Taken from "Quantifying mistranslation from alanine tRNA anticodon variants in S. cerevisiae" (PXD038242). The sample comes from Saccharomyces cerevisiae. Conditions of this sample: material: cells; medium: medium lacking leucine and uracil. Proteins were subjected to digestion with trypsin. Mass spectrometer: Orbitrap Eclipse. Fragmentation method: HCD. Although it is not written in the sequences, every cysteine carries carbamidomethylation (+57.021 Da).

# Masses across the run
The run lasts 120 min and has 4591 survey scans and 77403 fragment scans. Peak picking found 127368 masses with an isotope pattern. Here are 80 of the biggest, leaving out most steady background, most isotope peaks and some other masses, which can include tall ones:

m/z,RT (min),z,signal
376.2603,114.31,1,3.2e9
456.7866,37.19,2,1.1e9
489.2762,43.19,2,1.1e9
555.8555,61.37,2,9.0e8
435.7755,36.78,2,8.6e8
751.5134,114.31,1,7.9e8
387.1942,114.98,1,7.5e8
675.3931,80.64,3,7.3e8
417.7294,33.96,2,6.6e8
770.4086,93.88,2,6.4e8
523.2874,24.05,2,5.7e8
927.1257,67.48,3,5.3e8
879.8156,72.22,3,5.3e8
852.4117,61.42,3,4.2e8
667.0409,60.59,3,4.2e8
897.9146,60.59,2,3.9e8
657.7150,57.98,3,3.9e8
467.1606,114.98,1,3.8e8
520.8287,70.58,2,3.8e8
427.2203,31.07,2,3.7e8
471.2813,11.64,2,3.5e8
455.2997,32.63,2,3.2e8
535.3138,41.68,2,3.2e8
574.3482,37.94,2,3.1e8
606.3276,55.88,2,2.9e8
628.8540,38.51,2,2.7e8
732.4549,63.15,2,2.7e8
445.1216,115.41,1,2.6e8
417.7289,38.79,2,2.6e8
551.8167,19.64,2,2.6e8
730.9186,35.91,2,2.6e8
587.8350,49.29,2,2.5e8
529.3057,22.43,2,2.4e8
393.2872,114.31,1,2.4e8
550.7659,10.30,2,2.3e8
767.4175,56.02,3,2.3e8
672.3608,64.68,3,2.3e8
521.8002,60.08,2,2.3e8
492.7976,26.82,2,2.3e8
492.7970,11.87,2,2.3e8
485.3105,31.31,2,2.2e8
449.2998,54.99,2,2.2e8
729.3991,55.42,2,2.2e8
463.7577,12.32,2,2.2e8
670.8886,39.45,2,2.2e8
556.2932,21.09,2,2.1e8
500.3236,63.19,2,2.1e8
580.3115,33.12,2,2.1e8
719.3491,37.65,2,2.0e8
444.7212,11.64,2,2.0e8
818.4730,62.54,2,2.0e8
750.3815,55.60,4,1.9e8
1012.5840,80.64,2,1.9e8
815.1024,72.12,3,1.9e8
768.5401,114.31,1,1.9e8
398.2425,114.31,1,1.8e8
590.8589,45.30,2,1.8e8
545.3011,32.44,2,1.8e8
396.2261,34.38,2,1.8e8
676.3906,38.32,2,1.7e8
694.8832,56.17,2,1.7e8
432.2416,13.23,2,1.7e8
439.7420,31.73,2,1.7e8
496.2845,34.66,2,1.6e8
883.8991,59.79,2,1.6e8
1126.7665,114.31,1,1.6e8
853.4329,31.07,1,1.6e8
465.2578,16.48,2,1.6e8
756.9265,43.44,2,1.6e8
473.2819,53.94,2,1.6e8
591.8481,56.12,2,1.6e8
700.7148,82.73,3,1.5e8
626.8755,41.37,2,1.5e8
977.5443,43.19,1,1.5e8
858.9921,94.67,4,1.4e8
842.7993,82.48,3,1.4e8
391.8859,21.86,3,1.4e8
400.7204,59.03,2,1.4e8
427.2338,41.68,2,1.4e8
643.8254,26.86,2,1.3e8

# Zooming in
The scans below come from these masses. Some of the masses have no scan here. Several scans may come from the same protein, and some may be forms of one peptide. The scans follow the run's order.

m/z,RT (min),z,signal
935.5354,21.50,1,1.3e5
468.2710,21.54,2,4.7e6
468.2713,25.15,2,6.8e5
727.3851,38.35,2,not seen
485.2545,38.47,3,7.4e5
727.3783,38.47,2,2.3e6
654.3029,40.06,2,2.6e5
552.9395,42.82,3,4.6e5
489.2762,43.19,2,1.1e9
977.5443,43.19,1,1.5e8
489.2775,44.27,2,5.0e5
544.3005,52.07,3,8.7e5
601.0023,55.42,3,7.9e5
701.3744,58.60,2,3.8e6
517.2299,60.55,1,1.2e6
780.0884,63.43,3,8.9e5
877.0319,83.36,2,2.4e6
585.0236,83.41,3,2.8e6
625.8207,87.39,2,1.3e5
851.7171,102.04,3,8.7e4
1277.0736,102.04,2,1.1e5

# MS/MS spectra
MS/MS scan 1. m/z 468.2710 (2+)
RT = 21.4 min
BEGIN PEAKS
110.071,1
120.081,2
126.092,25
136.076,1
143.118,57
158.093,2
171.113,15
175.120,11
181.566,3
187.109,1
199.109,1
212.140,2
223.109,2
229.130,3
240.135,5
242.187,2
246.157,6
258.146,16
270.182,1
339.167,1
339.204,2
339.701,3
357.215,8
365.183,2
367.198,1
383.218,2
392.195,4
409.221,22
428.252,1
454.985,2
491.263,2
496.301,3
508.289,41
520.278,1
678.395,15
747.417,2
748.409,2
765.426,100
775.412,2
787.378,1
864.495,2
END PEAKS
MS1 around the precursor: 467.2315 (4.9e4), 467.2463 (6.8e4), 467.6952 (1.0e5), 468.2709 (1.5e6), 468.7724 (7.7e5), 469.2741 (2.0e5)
Fragment matches: 126.092 (immonium K(ac)-NH3); 136.076 (immonium Y); 143.118 (a(2)); 158.093 (y(1)-NH3); 171.113 (b(2)); 175.120 (y(1)); 187.109 (VS internal); 229.130 (y(2)-NH3); 240.135 (b(3)-H2O); 242.187 (K(+42.01)V-CO internal); 246.157 (y(2)); 258.146 (b(3)); 270.182 (K(+42.01)V internal); 339.204 (VSK(+42.01)-H2O internal); 339.701 (y(5)^2+); 357.215 (VSK(+42.01) internal); 383.218 (y(6)^2+); 392.195 (y(3)-NH3); 409.221 (y(3)); 428.252 (b(4)); 491.263 (y(4)-NH3); 508.289 (y(4)); 520.278 (SK(+42.01)VY internal); 678.395 (y(5)); 747.417 (y(6)-H2O); 765.426 (y(6)); 864.495 (y(7))
Peptide candidates:
  AVSK(+42.01)VYAR - secure, 99%

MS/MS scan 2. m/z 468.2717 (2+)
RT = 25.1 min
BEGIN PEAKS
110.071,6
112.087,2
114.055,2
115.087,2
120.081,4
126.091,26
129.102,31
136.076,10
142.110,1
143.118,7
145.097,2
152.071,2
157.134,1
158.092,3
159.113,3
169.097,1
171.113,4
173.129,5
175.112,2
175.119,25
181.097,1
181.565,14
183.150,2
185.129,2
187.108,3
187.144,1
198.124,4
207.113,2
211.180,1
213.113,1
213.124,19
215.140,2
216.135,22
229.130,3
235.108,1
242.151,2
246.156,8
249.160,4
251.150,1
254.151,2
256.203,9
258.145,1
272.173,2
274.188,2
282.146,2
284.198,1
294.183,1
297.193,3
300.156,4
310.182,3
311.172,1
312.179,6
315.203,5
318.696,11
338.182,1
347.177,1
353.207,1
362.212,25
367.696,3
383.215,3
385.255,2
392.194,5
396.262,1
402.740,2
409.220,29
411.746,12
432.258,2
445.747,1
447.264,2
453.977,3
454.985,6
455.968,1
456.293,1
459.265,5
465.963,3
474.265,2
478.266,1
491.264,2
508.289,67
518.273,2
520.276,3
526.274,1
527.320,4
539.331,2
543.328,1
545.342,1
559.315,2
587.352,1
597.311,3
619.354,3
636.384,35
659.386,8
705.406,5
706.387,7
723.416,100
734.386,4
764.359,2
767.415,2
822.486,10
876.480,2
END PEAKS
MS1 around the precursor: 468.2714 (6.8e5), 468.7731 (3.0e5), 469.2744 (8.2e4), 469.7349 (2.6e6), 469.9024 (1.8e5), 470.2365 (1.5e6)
The same precursor as scan 1, but 4 min later. A modification may sit on another residue here, which would move the fragments between the two sites. The peaks in common include that scan's y(1), y(2), y(3) and y(4).
Fragment matches: 112.087 (immonium R-NH3); 114.055 (b(1)); 136.076 (immonium Y); 158.092 (y(1)-NH3); 159.113 (VS-CO internal); 169.097 (VS-H2O internal); 175.119 (y(1)); 185.129 (a(2)); 187.108 (VS internal); 198.124 (SK-H2O internal); 207.113 (YA-CO internal); 213.124 (b(2)); 216.135 (SK internal); 229.130 (y(2)-NH3); 235.108 (YA internal); 246.156 (y(2)); 282.146 (b(3)-H2O); 297.193 (VSK-H2O internal); 300.156 (b(3)); 310.182 (y(5)-NH3^2+); 315.203 (VSK internal); 318.696 (y(5)^2+); 353.207 (y(6)-H2O^2+); 362.212 (y(6)^2+); 392.194 (y(3)-NH3); 402.740 (y(7)-H2O^2+); 409.220 (y(3)); 411.746 (y(7)^2+); 459.265 (precursor-H2O^2+); 478.266 (SKVY internal); 491.264 (y(4)-NH3); 508.289 (y(4)); 527.320 (b(5)); 619.354 (y(5)-NH3); 636.384 (y(5)); 705.406 (y(6)-H2O); 706.387 (y(6)-NH3); 723.416 (y(6)); 822.486 (y(7))
Peptide candidates:
  (+42.01)-AVSKVYAR - secure, 99%

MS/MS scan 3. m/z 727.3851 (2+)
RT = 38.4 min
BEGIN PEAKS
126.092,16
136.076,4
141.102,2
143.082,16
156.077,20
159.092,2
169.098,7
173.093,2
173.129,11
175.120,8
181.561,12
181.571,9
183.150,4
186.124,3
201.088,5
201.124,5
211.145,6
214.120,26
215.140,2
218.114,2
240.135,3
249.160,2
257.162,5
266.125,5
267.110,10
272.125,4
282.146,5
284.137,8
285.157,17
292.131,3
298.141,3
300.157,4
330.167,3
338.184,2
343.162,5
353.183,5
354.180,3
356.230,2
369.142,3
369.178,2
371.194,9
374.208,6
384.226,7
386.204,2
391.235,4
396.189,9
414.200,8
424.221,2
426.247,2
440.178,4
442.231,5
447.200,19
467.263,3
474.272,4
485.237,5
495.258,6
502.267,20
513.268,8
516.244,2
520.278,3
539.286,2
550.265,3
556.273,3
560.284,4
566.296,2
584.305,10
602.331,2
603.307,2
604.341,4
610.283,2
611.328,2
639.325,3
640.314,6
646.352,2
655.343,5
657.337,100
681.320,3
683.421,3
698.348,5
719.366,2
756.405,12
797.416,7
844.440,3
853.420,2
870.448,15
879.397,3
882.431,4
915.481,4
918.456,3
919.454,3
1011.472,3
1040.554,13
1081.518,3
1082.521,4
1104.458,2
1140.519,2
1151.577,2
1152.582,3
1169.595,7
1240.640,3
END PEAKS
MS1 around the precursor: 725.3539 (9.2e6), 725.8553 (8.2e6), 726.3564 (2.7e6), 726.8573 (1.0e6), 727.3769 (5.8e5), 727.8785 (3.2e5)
Fragment matches: 126.092 (immonium K(ac)-NH3); 136.076 (immonium Y); 143.082 (b(2)); 156.077 (y(1)); 173.093 (AE-CO internal); 183.150 (PL-CO internal); 186.124 (a(3)); 201.088 (AE internal); 211.145 (PL internal); 214.120 (b(3)); 257.162 (a(4)); 266.125 (y(2)-H2O); 267.110 (y(2)-NH3); 272.125 (AAE internal); 282.146 (EK(+42.01)-H2O internal); 284.137 (y(2)); 285.157 (b(4)); 292.131 (YQ internal); 300.157 (EK(+42.01) internal); 343.162 (AAAE internal); 353.183 (AEK(+42.01)-H2O internal); 371.194 (AEK(+42.01) internal); 374.208 (PLY internal); 384.226 (K(+42.01)NV internal); 386.204 (a(5)); 396.189 (b(5)-H2O); 414.200 (b(5)); 442.231 (AAEK(+42.01) internal); 447.200 (y(3)); 485.237 (AEK(+42.01)N internal); 502.267 (PLYQ internal); 513.268 (EK(+42.01)NV internal); 560.284 (y(4)); 566.296 (b(6)-H2O); 584.305 (b(6)); 640.314 (y(5)-NH3); 657.337 (y(5)); 681.320 (b(7)-NH3); 698.348 (b(7)); 756.405 (y(6)); 797.416 (b(8)); 853.420 (y(7)-NH3); 870.448 (y(7)); 1040.554 (y(8)); 1151.577 (y(9)-H2O); 1152.582 (y(9)-NH3); 1169.595 (y(9)); 1240.640 (y(10))
Peptide candidates:
  AAAAEK(+42.01)NVPLYQH - probable, 90%

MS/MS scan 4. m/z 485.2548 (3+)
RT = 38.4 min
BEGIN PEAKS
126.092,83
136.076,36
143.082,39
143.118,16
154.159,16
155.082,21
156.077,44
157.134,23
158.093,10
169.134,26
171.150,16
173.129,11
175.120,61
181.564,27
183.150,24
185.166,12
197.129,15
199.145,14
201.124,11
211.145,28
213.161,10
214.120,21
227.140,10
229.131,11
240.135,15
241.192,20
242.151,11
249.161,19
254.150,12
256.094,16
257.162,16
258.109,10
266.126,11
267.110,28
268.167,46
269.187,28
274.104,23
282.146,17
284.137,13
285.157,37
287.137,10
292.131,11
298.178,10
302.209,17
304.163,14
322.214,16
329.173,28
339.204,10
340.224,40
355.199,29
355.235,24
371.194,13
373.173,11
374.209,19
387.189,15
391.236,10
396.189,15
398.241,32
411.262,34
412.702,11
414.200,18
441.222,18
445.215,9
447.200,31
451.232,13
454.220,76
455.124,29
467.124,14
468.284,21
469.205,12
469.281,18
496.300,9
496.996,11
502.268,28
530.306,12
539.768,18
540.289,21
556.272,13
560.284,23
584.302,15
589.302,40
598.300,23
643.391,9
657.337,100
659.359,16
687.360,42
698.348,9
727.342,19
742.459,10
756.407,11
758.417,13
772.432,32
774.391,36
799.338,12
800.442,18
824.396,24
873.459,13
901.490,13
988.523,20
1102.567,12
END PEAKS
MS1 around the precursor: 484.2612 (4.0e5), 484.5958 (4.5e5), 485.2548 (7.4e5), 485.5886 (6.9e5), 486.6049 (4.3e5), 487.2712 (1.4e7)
Same neutral mass as scan 3, in a different charge state and at about the same time. Shared peaks include scan 3's b(6), b(7), y(1), y(2), y(3), y(4), y(5) and y(6).
Fragment matches: 126.092 (immonium K(ac)-NH3); 136.076 (immonium Y); 143.082 (b(2)); 143.118 (immonium K(ac)); 156.077 (y(1)); 214.120 (b(3)); 257.162 (a(4)); 266.126 (y(2)-H2O); 267.110 (y(2)-NH3); 284.137 (y(2)); 285.157 (b(4)); 329.173 (y(5)^2+); 371.194 (AEK(+42.01) internal); 374.209 (PLY internal); 396.189 (b(5)-H2O); 414.200 (b(5)); 447.200 (y(3)); 502.268 (PLYQ internal); 560.284 (y(4)); 584.302 (b(6)); 657.337 (y(5)); 698.348 (b(7)); 756.407 (y(6))
Peptide candidates:
  AAAAEK(+42.01)NVPLYQH - secure, 99%

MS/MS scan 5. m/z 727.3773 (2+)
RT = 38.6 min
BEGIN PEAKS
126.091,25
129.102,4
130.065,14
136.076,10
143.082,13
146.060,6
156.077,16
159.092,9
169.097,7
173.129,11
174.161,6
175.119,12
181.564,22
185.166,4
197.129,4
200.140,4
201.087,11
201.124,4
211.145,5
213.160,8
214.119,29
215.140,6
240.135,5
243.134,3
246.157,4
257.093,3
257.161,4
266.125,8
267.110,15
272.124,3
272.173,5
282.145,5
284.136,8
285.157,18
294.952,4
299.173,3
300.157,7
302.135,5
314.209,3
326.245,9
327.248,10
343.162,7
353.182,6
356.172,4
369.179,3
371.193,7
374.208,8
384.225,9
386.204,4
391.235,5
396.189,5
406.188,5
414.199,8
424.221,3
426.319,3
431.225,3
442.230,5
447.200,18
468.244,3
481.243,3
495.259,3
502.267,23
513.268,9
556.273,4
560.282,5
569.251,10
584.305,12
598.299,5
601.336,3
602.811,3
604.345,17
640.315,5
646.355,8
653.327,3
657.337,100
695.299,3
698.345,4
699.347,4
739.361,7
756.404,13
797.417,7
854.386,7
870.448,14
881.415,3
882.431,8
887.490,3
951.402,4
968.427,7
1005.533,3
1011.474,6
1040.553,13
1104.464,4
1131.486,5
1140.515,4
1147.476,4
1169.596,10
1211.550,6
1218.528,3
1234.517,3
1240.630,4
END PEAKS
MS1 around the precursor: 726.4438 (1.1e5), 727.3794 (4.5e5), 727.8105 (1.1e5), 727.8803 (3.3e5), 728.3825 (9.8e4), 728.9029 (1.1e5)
The same neutral mass as scan 4, in a different charge state and at about the same time. Recurring here: scan 4's b(6), b(7), y(1), y(2), y(3), y(4), y(5) and y(6).
Fragment matches: 126.091 (immonium K(ac)-NH3); 136.076 (immonium Y); 143.082 (b(2)); 156.077 (y(1)); 214.119 (b(3)); 257.161 (a(4)); 266.125 (y(2)-H2O); 267.110 (y(2)-NH3); 272.124 (AAE internal); 284.136 (y(2)); 285.157 (b(4)); 343.162 (AAAE internal); 353.182 (AEK(+42.01)-H2O internal); 371.193 (AEK(+42.01) internal); 374.208 (PLY internal); 384.225 (K(+42.01)NV internal); 386.204 (a(5)); 396.189 (b(5)-H2O); 414.199 (b(5)); 442.230 (AAEK(+42.01) internal); 447.200 (y(3)); 502.267 (PLYQ internal); 513.268 (EK(+42.01)NV internal); 560.282 (y(4)); 584.305 (b(6)); 640.315 (y(5)-NH3); 657.337 (y(5)); 698.345 (b(7)); 756.404 (y(6)); 797.417 (b(8)); 870.448 (y(7)); 1040.553 (y(8)); 1169.596 (y(9)); 1240.630 (y(10))
Peptide candidates:
  AAAAEK(+42.01)NVPLYQH - secure, 99%

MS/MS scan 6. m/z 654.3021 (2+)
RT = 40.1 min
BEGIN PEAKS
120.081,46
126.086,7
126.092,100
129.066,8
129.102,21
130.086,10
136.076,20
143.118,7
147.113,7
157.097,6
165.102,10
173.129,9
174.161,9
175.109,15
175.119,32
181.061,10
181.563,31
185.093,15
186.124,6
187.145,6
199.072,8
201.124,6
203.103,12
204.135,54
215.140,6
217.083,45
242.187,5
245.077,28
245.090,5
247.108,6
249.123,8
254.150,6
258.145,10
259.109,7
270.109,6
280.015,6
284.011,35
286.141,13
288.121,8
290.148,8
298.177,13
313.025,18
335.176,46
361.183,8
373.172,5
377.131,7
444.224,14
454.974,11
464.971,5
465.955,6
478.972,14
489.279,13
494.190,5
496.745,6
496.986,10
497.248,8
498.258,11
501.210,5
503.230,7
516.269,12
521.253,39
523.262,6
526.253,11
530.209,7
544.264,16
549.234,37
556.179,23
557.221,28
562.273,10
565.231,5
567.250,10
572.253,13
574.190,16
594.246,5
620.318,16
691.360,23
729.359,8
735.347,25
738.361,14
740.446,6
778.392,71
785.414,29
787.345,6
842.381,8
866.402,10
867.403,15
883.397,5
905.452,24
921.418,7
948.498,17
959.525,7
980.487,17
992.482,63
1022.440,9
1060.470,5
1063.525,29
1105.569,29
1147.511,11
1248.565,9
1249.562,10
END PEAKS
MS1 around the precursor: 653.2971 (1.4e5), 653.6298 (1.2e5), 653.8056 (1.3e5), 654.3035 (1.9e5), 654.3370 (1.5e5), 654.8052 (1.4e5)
Fragment matches: 126.092 (immonium K(ac)-NH3); 129.102 (y(1)-H2O); 130.086 (y(1)-NH3); 143.118 (immonium K(ac)); 147.113 (y(1)); 186.124 (y(2)-H2O); 204.135 (y(2)); 217.083 (a(2)); 245.077 (b(2)); 335.176 (y(3)); 373.172 (DK(+42.01)S internal); 444.224 (SK(+42.01)W internal); 521.253 (y(4)); 523.262 (y(8)-H2O^2+); 530.209 (b(4)); 691.360 (y(5)); 778.392 (y(6)); 787.345 (b(6)); 948.498 (y(7)); 1063.525 (y(8))
Peptide candidates:
  DEDK(+42.01)SK(+42.01)WMGK - probable, 90%

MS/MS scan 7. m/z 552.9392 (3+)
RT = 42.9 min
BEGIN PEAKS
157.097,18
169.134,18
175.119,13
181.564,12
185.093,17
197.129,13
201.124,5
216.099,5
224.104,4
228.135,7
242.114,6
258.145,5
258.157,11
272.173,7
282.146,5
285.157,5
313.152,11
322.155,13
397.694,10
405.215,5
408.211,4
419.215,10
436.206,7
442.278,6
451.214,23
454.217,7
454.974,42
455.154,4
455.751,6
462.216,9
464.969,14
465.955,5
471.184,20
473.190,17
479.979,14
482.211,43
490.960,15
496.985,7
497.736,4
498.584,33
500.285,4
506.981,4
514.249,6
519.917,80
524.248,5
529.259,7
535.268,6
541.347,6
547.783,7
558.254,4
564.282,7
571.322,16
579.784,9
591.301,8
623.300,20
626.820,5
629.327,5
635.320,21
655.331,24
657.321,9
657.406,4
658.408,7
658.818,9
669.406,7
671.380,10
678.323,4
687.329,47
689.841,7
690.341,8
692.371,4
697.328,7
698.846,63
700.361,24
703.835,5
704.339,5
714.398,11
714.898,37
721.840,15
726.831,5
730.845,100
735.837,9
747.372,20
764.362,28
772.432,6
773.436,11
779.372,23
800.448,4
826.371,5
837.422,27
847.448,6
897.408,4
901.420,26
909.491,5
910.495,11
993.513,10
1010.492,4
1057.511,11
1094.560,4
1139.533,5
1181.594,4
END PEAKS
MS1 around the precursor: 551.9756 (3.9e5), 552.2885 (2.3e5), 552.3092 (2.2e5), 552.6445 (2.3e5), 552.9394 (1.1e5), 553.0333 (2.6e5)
Fragment matches: 169.134 (a(2)); 175.119 (y(1)); 197.129 (b(2)); 216.099 (SGA internal); 224.104 (PSG-H2O internal); 242.114 (PSG internal); 258.145 (TGV internal); 258.157 (y(2)-CH4SO); 313.152 (PSGA internal); 322.155 (y(2)); 419.215 (y(7)-CH4SO^2+); 451.214 (y(7)^2+); 500.285 (y(4)-CH4SO); 519.917 (y(15)^3+); 529.259 (y(9)^2+); 547.783 (y(10)-CH4SO^2+); 564.282 (y(4)); 571.322 (y(5)-CH4SO); 579.784 (y(10)^2+); 591.301 (y(11)-CH4SO^2+); 623.300 (y(11)^2+); 626.820 (y(12)-CH4SO^2+); 629.327 (a(8)); 635.320 (y(5)); 655.331 (y(13)-CH4SO^2+); 657.321 (b(8)); 658.818 (y(12)^2+); 678.323 (y(13)-H2O^2+); 687.329 (y(13)^2+); 698.846 (y(14)-CH4SO^2+); 700.361 (y(6)-CH4SO); 721.840 (y(14)-H2O^2+); 730.845 (y(14)^2+); 747.372 (y(15)-CH4SO^2+); 764.362 (y(6)); 779.372 (y(15)^2+); 837.422 (y(7)-CH4SO); 901.420 (y(7)); 993.513 (y(9)-CH4SO); 1057.511 (y(9)); 1094.560 (y(10)-CH4SO); 1181.594 (y(11)-CH4SO)
Peptide candidates:
  VPSGASTGVHEALEM(+15.99)R - secure, 99%

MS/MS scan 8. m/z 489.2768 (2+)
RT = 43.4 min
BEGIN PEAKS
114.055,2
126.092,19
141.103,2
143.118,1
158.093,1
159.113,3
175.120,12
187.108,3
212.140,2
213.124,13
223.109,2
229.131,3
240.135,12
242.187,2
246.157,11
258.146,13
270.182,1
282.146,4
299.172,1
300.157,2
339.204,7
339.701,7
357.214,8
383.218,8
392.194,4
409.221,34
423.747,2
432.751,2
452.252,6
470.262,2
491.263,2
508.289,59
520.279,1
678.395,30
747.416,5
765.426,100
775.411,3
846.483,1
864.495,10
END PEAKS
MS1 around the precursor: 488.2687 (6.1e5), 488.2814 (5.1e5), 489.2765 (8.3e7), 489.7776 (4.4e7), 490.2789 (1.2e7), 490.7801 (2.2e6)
Relative to scan 2, this peptide measures about 42.01 Da heavier. Shared peaks include scan 2's b(1), b(2), b(3), y(1), y(2), y(3) and y(4). Shifted by that mass, divided by the ion's charge: that scan's y(5) to 678.395, y(5)^2+ to 339.701, y(6) to 765.426, y(6)^2+ to 383.218, y(7) to 864.495.
Fragment matches: 114.055 (b(1)); 126.092 (immonium K(ac)-NH3); 143.118 (immonium K(ac)); 158.093 (y(1)-NH3); 159.113 (VS-CO internal); 175.120 (y(1)); 187.108 (VS internal); 213.124 (b(2)); 229.131 (y(2)-NH3); 240.135 (SK(+42.01)-H2O internal); 242.187 (K(+42.01)V-CO internal); 246.157 (y(2)); 258.146 (SK(+42.01) internal); 270.182 (K(+42.01)V internal); 282.146 (b(3)-H2O); 300.157 (b(3)); 339.204 (VSK(+42.01)-H2O internal); 339.701 (y(5)^2+); 357.214 (VSK(+42.01) internal); 383.218 (y(6)^2+); 392.194 (y(3)-NH3); 409.221 (y(3)); 423.747 (y(7)-H2O^2+); 432.751 (y(7)^2+); 452.252 (b(4)-H2O); 470.262 (b(4)); 491.263 (y(4)-NH3); 508.289 (y(4)); 520.279 (SK(+42.01)VY internal); 678.395 (y(5)); 747.416 (y(6)-H2O); 765.426 (y(6)); 846.483 (y(7)-H2O); 864.495 (y(7))
Peptide candidates:
  (+42.01)-AVSK(+42.01)VYAR - secure, 99%

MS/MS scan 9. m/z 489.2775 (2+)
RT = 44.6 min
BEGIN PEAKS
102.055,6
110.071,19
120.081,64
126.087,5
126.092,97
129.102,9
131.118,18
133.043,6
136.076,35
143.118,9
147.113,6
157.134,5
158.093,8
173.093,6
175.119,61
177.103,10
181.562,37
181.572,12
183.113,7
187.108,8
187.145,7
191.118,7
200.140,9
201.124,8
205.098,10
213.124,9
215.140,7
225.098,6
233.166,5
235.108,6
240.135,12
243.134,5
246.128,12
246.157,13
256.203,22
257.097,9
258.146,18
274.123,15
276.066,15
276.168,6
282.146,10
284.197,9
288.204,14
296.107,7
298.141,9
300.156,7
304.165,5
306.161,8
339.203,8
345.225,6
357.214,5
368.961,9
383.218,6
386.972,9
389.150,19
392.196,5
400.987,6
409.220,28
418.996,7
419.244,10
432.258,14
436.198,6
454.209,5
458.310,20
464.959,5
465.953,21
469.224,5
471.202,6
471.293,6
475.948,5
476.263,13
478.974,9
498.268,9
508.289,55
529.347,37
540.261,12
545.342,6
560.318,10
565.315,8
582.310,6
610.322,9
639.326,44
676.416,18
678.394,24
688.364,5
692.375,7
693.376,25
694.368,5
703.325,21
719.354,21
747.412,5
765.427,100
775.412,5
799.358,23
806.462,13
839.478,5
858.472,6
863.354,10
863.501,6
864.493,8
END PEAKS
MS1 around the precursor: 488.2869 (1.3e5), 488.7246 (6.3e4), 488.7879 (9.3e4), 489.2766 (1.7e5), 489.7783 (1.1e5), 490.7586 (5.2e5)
Same precursor as scan 8. The peaks in common include scan 8's y(1), y(2), y(3), y(4), y(5), y(6), y(6)^2+ and y(7).
Fragment matches: 126.092 (immonium K(ac)-NH3); 136.076 (immonium Y); 143.118 (immonium K(ac)); 158.093 (y(1)-NH3); 175.119 (y(1)); 213.124 (b(2)); 246.157 (y(2)); 282.146 (b(3)-H2O); 300.156 (b(3)); 339.203 (VSK(+42.01)-H2O internal); 357.214 (VSK(+42.01) internal); 383.218 (y(6)^2+); 392.196 (y(3)-NH3); 409.220 (y(3)); 508.289 (y(4)); 678.394 (y(5)); 747.412 (y(6)-H2O); 765.427 (y(6)); 864.493 (y(7))
Peptide candidates:
  (+42.01)-AVSK(+42.01)VYAR - secure, 99%

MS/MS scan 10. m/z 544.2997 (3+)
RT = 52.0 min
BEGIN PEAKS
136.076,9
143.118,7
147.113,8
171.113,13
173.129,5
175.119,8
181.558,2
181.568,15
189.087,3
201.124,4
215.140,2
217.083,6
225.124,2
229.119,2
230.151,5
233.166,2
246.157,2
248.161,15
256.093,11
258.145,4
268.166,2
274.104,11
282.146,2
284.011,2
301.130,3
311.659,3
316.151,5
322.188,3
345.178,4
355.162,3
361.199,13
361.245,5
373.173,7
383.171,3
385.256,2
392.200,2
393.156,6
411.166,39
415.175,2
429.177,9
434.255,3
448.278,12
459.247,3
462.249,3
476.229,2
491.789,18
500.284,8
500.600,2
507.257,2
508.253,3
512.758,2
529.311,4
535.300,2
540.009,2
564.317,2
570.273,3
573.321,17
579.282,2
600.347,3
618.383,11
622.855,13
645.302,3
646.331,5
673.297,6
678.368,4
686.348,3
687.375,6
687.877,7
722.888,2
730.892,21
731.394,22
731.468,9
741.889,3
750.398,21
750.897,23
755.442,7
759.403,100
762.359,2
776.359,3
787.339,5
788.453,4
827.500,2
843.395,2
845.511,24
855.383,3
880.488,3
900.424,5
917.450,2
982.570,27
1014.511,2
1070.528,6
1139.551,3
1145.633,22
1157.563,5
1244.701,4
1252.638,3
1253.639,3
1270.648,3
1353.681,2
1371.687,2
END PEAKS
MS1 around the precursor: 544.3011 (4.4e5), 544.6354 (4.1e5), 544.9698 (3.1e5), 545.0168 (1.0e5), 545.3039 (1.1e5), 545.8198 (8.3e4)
Fragment matches: 136.076 (immonium Y); 143.118 (a(2)); 147.113 (y(1)); 171.113 (b(2)); 173.129 (SL-CO internal); 189.087 (SE-CO internal); 201.124 (SL internal); 215.140 (LT internal); 217.083 (SE internal); 229.119 (EV internal); 230.151 (a(3)); 248.161 (y(2)); 256.093 (GSE-H2O internal); 258.145 (b(3)); 274.104 (GSE internal); 301.130 (YH internal); 316.151 (SEV internal); 361.245 (y(3)); 373.173 (GSEV internal); 415.175 (YHN internal); 448.278 (y(4)); 491.789 (y(8)^2+); 507.257 (b(9)^2+); 535.300 (HNLK(+42.01) internal); 564.317 (y(9)-H2O^2+); 573.321 (y(9)^2+); 618.383 (y(5)); 622.855 (y(10)^2+); 678.368 (y(11)-H2O^2+); 687.375 (y(11)^2+); 687.877 (y(11)^2+ isotope); 730.892 (y(12)^2+); 731.394 (y(12)^2+ isotope); 731.468 (y(6)); 750.398 (y(13)-H2O^2+); 750.897 (y(13)-NH3^2+); 759.403 (y(13)^2+); 827.500 (y(7)-H2O); 845.511 (y(7)); 900.424 (b(8)); 982.570 (y(8)); 1145.633 (y(9)); 1244.701 (y(10)); 1252.638 (b(11)-H2O); 1253.639 (b(11)-H2O isotope); 1270.648 (b(11))
Peptide candidates:
  IGSEVYHNLK(+42.01)SLTK - secure, 99%

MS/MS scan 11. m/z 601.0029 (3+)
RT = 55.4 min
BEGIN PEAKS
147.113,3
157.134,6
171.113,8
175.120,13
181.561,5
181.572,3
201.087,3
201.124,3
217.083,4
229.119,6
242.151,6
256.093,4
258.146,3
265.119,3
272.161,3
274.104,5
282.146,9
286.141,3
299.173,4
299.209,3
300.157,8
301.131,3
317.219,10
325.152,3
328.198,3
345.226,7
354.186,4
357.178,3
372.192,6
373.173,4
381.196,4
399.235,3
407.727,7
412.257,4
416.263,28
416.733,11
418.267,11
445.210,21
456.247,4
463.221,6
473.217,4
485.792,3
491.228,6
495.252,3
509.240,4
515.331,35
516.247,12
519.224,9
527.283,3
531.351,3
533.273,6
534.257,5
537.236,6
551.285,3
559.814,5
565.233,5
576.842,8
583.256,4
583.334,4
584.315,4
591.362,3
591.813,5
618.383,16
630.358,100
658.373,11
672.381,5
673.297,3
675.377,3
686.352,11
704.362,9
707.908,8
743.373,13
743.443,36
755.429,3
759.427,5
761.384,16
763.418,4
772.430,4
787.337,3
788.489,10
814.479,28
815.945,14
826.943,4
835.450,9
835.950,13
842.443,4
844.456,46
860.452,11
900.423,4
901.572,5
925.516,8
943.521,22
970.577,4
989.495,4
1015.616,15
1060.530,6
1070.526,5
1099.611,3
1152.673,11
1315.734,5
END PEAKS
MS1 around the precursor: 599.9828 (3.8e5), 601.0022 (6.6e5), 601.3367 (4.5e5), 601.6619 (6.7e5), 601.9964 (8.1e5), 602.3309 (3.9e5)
Against scan 10, the neutral mass is about 170.11 Da heavier. Recurring here: scan 10's b(2), b(3), b(8) and y(1). Shifted by that mass: that scan's y(2) to 418.267 (y(3) here), y(3) to 531.351 (y(4) here), y(4) to 618.383 (y(5) here), y(5) to 788.489 (y(6) here), y(6) to 901.572 (y(7) here).
Fragment matches: 147.113 (y(1)); 171.113 (b(2)); 201.124 (y(3)-NH3^2+); 256.093 (GSE-H2O internal); 258.146 (b(3)); 274.104 (GSE internal); 299.209 (y(2)-H2O); 317.219 (y(2)); 373.173 (GSEV internal); 418.267 (y(3)); 531.351 (y(4)); 576.842 (y(9)^2+); 618.383 (y(5)); 658.373 (y(10)^2+); 707.908 (y(11)^2+); 763.418 (y(12)-H2O^2+); 772.430 (y(12)^2+); 788.489 (y(6)); 815.945 (y(13)^2+); 835.450 (y(14)-H2O^2+); 835.950 (y(14)-NH3^2+); 844.456 (y(14)^2+); 900.423 (b(8)); 901.572 (y(7)); 1015.616 (y(8)); 1152.673 (y(9)); 1315.734 (y(10))
Peptide candidates:
  IGSEVYHNLK(+42.01)SLTK(+42.01)K - favoured, 75%
  IGSEVYHNLK(+42.01)SLTKK(+42.01) - outside chance, 15%
These differ only in where the modification sits.

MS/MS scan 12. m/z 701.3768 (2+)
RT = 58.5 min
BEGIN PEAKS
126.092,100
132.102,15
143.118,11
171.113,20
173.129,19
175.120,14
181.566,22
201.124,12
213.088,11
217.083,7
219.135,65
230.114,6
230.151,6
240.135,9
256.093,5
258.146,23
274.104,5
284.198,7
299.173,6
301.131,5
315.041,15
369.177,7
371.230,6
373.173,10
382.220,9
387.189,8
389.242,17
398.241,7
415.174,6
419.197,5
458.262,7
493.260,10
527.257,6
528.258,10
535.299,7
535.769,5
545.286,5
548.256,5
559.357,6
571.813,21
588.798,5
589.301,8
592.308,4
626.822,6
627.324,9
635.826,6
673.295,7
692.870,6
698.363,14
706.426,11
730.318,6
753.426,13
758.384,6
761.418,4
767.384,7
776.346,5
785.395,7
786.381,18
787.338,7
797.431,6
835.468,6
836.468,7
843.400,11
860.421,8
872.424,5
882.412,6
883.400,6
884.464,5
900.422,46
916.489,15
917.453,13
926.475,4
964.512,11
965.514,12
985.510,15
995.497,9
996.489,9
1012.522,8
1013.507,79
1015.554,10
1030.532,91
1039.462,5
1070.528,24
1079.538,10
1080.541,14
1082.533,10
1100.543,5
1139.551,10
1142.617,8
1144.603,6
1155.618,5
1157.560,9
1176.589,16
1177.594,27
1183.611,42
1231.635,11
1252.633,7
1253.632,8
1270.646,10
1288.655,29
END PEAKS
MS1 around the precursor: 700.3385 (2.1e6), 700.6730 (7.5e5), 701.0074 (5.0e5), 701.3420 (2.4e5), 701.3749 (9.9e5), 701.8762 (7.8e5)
Against scan 10, this peptide measures about 229.14 Da lighter. Recurring here: that scan's b(2), b(3), b(8) and b(11). Shifted by that mass: scan 10's y(3) to 132.102 (y(1) here), y(4) to 219.135 (y(2) here), y(5) to 389.242 (y(3) here), y(8) to 753.426 (y(6) here), y(9) to 916.489 (y(7) here).
Fragment matches: 126.092 (immonium K(ac)-NH3); 132.102 (y(1)); 143.118 (a(2)); 171.113 (b(2)); 201.124 (y(2)-H2O); 217.083 (SE internal); 219.135 (y(2)); 230.151 (a(3)); 240.135 (b(3)-H2O); 256.093 (GSE-H2O internal); 258.146 (b(3)); 274.104 (GSE internal); 284.198 (LK(+42.01) internal); 301.131 (YH internal); 369.177 (b(4)-H2O); 371.230 (y(3)-H2O); 373.173 (GSEV internal); 387.189 (b(4)); 389.242 (y(3)); 398.241 (NLK(+42.01) internal); 415.174 (YHN internal); 528.258 (YHNL internal); 535.299 (HNLK(+42.01) internal); 592.308 (b(10)^2+); 626.822 (b(11)-H2O^2+); 627.324 (b(11)-H2O^2+ isotope); 635.826 (b(11)^2+); 753.426 (y(6)); 758.384 (a(7)); 786.381 (b(7)); 872.424 (a(8)); 882.412 (b(8)-H2O); 883.400 (b(8)-NH3); 900.422 (b(8)); 916.489 (y(7)); 985.510 (a(9)); 995.497 (b(9)-H2O); 996.489 (b(9)-NH3); 1013.507 (b(9)); 1015.554 (y(8)); 1144.603 (y(9)); 1155.618 (a(10)); 1183.611 (b(10)); 1231.635 (y(10)); 1252.633 (b(11)-H2O); 1253.632 (b(11)-H2O isotope); 1270.646 (b(11)); 1288.655 (y(11))
Peptide candidates:
  IGSEVYHNLK(+42.01)SL - secure, 99%

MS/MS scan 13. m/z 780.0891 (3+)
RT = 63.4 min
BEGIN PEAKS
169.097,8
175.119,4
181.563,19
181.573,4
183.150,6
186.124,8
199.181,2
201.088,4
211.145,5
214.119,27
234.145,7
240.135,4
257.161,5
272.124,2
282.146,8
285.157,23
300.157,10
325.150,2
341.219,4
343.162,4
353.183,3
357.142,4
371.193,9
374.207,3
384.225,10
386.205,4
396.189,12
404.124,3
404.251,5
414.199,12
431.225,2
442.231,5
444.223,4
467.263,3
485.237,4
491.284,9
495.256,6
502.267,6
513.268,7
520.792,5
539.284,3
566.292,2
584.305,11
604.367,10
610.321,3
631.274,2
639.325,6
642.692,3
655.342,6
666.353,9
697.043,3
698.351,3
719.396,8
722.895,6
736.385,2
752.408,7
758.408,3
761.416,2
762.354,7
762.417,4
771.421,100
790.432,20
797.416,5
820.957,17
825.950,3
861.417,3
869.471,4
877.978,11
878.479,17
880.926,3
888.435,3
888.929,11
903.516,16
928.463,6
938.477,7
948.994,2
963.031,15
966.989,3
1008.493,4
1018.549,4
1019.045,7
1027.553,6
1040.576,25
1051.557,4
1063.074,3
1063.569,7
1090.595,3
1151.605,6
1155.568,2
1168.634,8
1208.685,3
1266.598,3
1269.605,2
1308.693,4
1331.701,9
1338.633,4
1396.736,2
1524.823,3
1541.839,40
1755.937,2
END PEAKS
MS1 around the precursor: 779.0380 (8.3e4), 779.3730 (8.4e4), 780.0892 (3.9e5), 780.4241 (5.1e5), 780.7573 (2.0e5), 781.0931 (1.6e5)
Compared with scan 3, this peptide measures about 884.49 Da heavier. Recurring here: that scan's b(3), b(4), b(5), b(6), b(7) and b(8). Moved by the same mass: scan 3's y(1) to 1040.576 (y(9) here), y(2) to 1168.634 (y(10) here), y(3) to 1331.701 (y(11) here), y(5) to 1541.839 (y(13) here).
Fragment matches: 183.150 (PL-CO internal); 186.124 (a(3)); 201.088 (AE internal); 211.145 (PL internal); 214.119 (b(3)); 234.145 (y(2)); 257.161 (a(4)); 272.124 (AAE internal); 282.146 (EK(+42.01)-H2O internal); 285.157 (b(4)); 300.157 (EK(+42.01) internal); 343.162 (AAAE internal); 353.183 (AEK(+42.01)-H2O internal); 371.193 (AEK(+42.01) internal); 374.207 (PLY internal); 384.225 (K(+42.01)NV internal); 386.205 (a(5)); 396.189 (b(5)-H2O); 404.251 (y(3)); 414.199 (b(5)); 442.231 (AAEK(+42.01) internal); 485.237 (AEK(+42.01)N internal); 491.284 (y(4)); 502.267 (PLYQ internal); 513.268 (EK(+42.01)NV internal); 520.792 (y(9)^2+); 566.292 (b(6)-H2O); 584.305 (b(6)); 604.367 (y(5)); 639.325 (PLYQH internal); 666.353 (y(11)^2+); 698.351 (b(7)); 719.396 (y(6)); 722.895 (y(12)^2+); 752.408 (PLYQHL internal); 762.417 (y(13)-H2O^2+); 771.421 (y(13)^2+); 790.432 (y(7)); 797.416 (b(8)); 820.957 (y(14)^2+); 869.471 (y(15)-NH3^2+); 877.978 (y(15)^2+); 878.479 (y(15)^2+ isotope); 903.516 (y(8)); 963.031 (y(16)^2+); 1018.549 (y(17)-H2O^2+); 1019.045 (y(17)-NH3^2+); 1027.553 (y(17)^2+); 1040.576 (y(9)); 1063.074 (y(18)^2+); 1063.569 (y(18)^2+ isotope); 1151.605 (y(10)-NH3); 1168.634 (y(10)); 1331.701 (y(11)); 1541.839 (y(13))
Peptide candidates:
  AAAAEK(+42.01)NVPLYQHLADLSK(+42.01)SK - probable, 90%

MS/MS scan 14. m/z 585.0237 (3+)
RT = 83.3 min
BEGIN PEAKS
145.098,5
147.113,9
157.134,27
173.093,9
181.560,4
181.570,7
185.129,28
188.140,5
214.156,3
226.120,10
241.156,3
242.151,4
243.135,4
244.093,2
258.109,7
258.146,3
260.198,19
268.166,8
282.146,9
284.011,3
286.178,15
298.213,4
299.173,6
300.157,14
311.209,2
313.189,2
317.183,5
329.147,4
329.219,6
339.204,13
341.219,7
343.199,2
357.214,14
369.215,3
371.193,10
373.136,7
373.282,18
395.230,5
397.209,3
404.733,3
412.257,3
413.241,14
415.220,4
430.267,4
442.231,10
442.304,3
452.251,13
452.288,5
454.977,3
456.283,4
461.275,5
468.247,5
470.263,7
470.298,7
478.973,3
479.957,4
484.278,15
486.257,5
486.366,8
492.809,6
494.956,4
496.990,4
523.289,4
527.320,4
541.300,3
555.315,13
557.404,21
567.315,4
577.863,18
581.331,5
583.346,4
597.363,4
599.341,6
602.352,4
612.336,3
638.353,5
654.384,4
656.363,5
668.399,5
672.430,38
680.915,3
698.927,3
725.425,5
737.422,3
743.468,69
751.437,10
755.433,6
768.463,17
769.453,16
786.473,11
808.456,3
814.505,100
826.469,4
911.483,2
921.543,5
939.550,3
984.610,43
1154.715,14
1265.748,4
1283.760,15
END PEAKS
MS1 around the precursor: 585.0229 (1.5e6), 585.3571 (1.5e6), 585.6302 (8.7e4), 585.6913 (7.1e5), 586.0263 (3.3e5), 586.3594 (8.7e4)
Fragment matches: 145.098 (AT-CO internal); 147.113 (y(1)); 157.134 (a(2)); 173.093 (AT internal); 185.129 (b(2)); 214.156 (K(+42.01)A-CO internal); 242.151 (K(+42.01)A internal); 243.135 (IE internal); 258.109 (AAD internal); 260.198 (y(2)); 268.166 (b(3)-H2O); 282.146 (EK(+42.01)-H2O internal); 286.178 (b(3)); 298.213 (ALL internal); 300.157 (EK(+42.01) internal); 313.189 (K(+42.01)AA internal); 329.147 (AADA internal); 329.219 (a(4)); 339.204 (b(4)-H2O); 341.219 (K(+42.01)K(+42.01) internal); 357.214 (b(4)); 371.193 (ADAL internal); 373.282 (y(3)); 395.230 (IEK(+42.01)-H2O internal); 412.257 (K(+42.01)K(+42.01)A internal); 413.241 (IEK(+42.01) internal); 415.220 (TAIE internal); 442.304 (a(5)); 452.251 (EK(+42.01)K(+42.01)-H2O internal); 452.288 (b(5)-H2O); 461.275 (b(8)-H2O^2+); 470.263 (EK(+42.01)K(+42.01) internal); 470.298 (b(5)); 484.278 (AIEK(+42.01) internal); 486.366 (y(4)); 492.809 (y(9)^2+); 541.300 (EK(+42.01)K(+42.01)A internal); 557.404 (y(5)); 577.863 (y(10)^2+); 581.331 (b(6)-H2O); 583.346 (IEK(+42.01)K(+42.01) internal); 599.341 (b(6)); 672.430 (y(6)); 698.927 (y(12)^2+); 743.468 (y(7)); 751.437 (b(7)-H2O); 769.453 (b(7)); 814.505 (y(8)); 921.543 (b(8)-H2O); 939.550 (b(8)); 984.610 (y(9)); 1154.715 (y(10)); 1265.748 (y(11)-H2O); 1283.760 (y(11))
Peptide candidates:
  IATAIEK(+42.01)K(+42.01)AADALLLK - probable, 90%

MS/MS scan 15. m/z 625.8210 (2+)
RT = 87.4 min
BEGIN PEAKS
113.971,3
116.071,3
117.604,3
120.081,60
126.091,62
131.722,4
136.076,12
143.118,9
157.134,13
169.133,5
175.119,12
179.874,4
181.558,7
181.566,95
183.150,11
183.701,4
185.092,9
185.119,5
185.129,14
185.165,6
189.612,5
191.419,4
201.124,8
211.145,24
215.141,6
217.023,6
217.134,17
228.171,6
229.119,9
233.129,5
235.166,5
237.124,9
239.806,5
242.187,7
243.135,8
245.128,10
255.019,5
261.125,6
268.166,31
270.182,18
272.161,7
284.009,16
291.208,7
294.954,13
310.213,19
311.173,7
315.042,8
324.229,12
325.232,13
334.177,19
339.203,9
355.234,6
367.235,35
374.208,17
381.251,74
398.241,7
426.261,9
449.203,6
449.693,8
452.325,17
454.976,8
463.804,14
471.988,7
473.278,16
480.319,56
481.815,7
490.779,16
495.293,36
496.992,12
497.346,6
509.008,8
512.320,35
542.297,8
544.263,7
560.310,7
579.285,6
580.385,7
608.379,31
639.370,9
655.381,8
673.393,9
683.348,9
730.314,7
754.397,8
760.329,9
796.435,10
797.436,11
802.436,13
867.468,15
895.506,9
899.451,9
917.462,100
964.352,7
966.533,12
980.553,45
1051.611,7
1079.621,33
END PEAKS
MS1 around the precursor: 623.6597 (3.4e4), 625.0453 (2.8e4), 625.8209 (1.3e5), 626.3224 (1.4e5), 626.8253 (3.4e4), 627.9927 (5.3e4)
Fragment matches: 120.081 (immonium F); 136.076 (immonium Y); 233.129 (a(2)); 237.124 (y(2)); 261.125 (b(2)); 310.213 (PIV internal); 334.177 (y(3)); 374.208 (b(3)); 449.203 (y(4)); 473.278 (b(4)); 542.297 (b(5)-H2O); 560.310 (b(5)); 639.370 (PIVSIE internal); 655.381 (b(6)-H2O); 673.393 (b(6)); 802.436 (b(7)); 899.451 (b(8)-H2O); 917.462 (b(8))
Peptide candidates:
  YPIVSIEDPFA - secure, 99%

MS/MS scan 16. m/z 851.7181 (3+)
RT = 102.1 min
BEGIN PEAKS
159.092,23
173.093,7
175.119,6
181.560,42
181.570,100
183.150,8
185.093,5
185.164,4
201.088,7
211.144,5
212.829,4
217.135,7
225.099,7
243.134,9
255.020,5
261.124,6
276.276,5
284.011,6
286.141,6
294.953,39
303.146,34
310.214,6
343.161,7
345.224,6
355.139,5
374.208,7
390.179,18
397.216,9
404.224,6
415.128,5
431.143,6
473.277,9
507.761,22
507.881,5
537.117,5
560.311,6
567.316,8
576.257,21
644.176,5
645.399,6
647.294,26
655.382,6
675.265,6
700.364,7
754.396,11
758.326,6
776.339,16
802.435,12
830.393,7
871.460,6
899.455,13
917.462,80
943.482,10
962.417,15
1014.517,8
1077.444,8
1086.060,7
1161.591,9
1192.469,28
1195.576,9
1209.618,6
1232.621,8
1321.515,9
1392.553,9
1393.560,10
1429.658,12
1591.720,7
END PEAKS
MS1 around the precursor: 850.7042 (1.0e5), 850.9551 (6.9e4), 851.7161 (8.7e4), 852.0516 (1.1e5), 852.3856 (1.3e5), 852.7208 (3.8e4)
Against scan 15, the neutral mass is about 1302.51 Da heavier. Recurring here: scan 15's b(2), b(3), b(4), b(5), b(7) and b(8).
Fragment matches: 159.092 (immonium W); 173.093 (AE-CO internal); 183.150 (PI-CO internal); 201.088 (AE internal); 211.144 (PI internal); 225.099 (SH internal); 243.134 (IE internal); 261.124 (b(2)); 303.146 (y(2)); 310.214 (PIV internal); 374.208 (b(3)); 390.179 (y(3)); 431.143 (AEDD internal); 473.277 (b(4)); 560.311 (b(5)); 576.257 (y(4)); 647.294 (y(5)); 655.382 (b(6)-H2O); 675.265 (PFAEDD internal); 758.326 (y(6)-H2O); 776.339 (y(6)); 802.435 (b(7)); 899.455 (b(8)-H2O); 917.462 (b(8)); 962.417 (y(7)); 1014.517 (b(9)); 1077.444 (y(8)); 1161.591 (b(10)); 1192.469 (y(9)); 1232.621 (b(11)); 1321.515 (y(10)); 1392.553 (y(11)); 1393.560 (y(11) isotope); 1591.720 (b(14))
Peptide candidates:
  YPIVSIEDPFAEDDWEAWSHF - secure, 99%

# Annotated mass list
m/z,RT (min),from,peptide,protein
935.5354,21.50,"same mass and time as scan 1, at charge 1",AVSK(+42.01)VYAR,ENO2 (or a close relative)
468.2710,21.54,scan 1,AVSK(+42.01)VYAR,ENO2 (or a close relative)
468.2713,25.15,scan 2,(+42.01)-AVSKVYAR,ENO2 (or a close relative)
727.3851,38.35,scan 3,AAAAEK(+42.01)NVPLYQH,ENO2
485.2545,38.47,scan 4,AAAAEK(+42.01)NVPLYQH,ENO2
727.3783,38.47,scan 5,AAAAEK(+42.01)NVPLYQH,ENO2
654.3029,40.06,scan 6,DEDK(+42.01)SK(+42.01)WMGK,ENO2
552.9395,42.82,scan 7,VPSGASTGVHEALEM(+15.99)R,ENO2 (or a close relative)
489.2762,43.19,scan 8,(+42.01)-AVSK(+42.01)VYAR,ENO2 (or a close relative)
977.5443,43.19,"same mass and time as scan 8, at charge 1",(+42.01)-AVSK(+42.01)VYAR,ENO2 (or a close relative)
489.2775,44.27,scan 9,(+42.01)-AVSK(+42.01)VYAR,ENO2 (or a close relative)
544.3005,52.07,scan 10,IGSEVYHNLK(+42.01)SLTK,ENO2 (or a close relative)
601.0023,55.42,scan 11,IGSEVYHNLK(+42.01)SLTK(+42.01)K (site uncertain),ENO2 (or a close relative)
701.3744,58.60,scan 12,IGSEVYHNLK(+42.01)SL,ENO2 (or a close relative)
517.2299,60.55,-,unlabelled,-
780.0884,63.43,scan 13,AAAAEK(+42.01)NVPLYQHLADLSK(+42.01)SK,ENO2
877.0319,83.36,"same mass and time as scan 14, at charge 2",IATAIEK(+42.01)K(+42.01)AADALLLK,ENO2 (or a close relative)
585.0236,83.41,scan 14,IATAIEK(+42.01)K(+42.01)AADALLLK,ENO2 (or a close relative)
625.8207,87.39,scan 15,YPIVSIEDPFA,ENO2 (or a close relative)
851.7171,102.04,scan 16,YPIVSIEDPFAEDDWEAWSHF,ENO2 (or a close relative)
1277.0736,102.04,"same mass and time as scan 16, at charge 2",YPIVSIEDPFAEDDWEAWSHF,ENO2 (or a close relative)

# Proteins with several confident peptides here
- Scans 1, 2, 3, 4, 5, 6, 7, 8, 9, 10, 11, 12, 13, 14, 15 and 16: 11 peptides of Enolase 2 (ENO2, P00925). These scans cover residues 2-9, 35-60, 121-141, 186-200, 290-310 and 331-346 of its 437 residues. 8 of the peptides could also come from a close relative.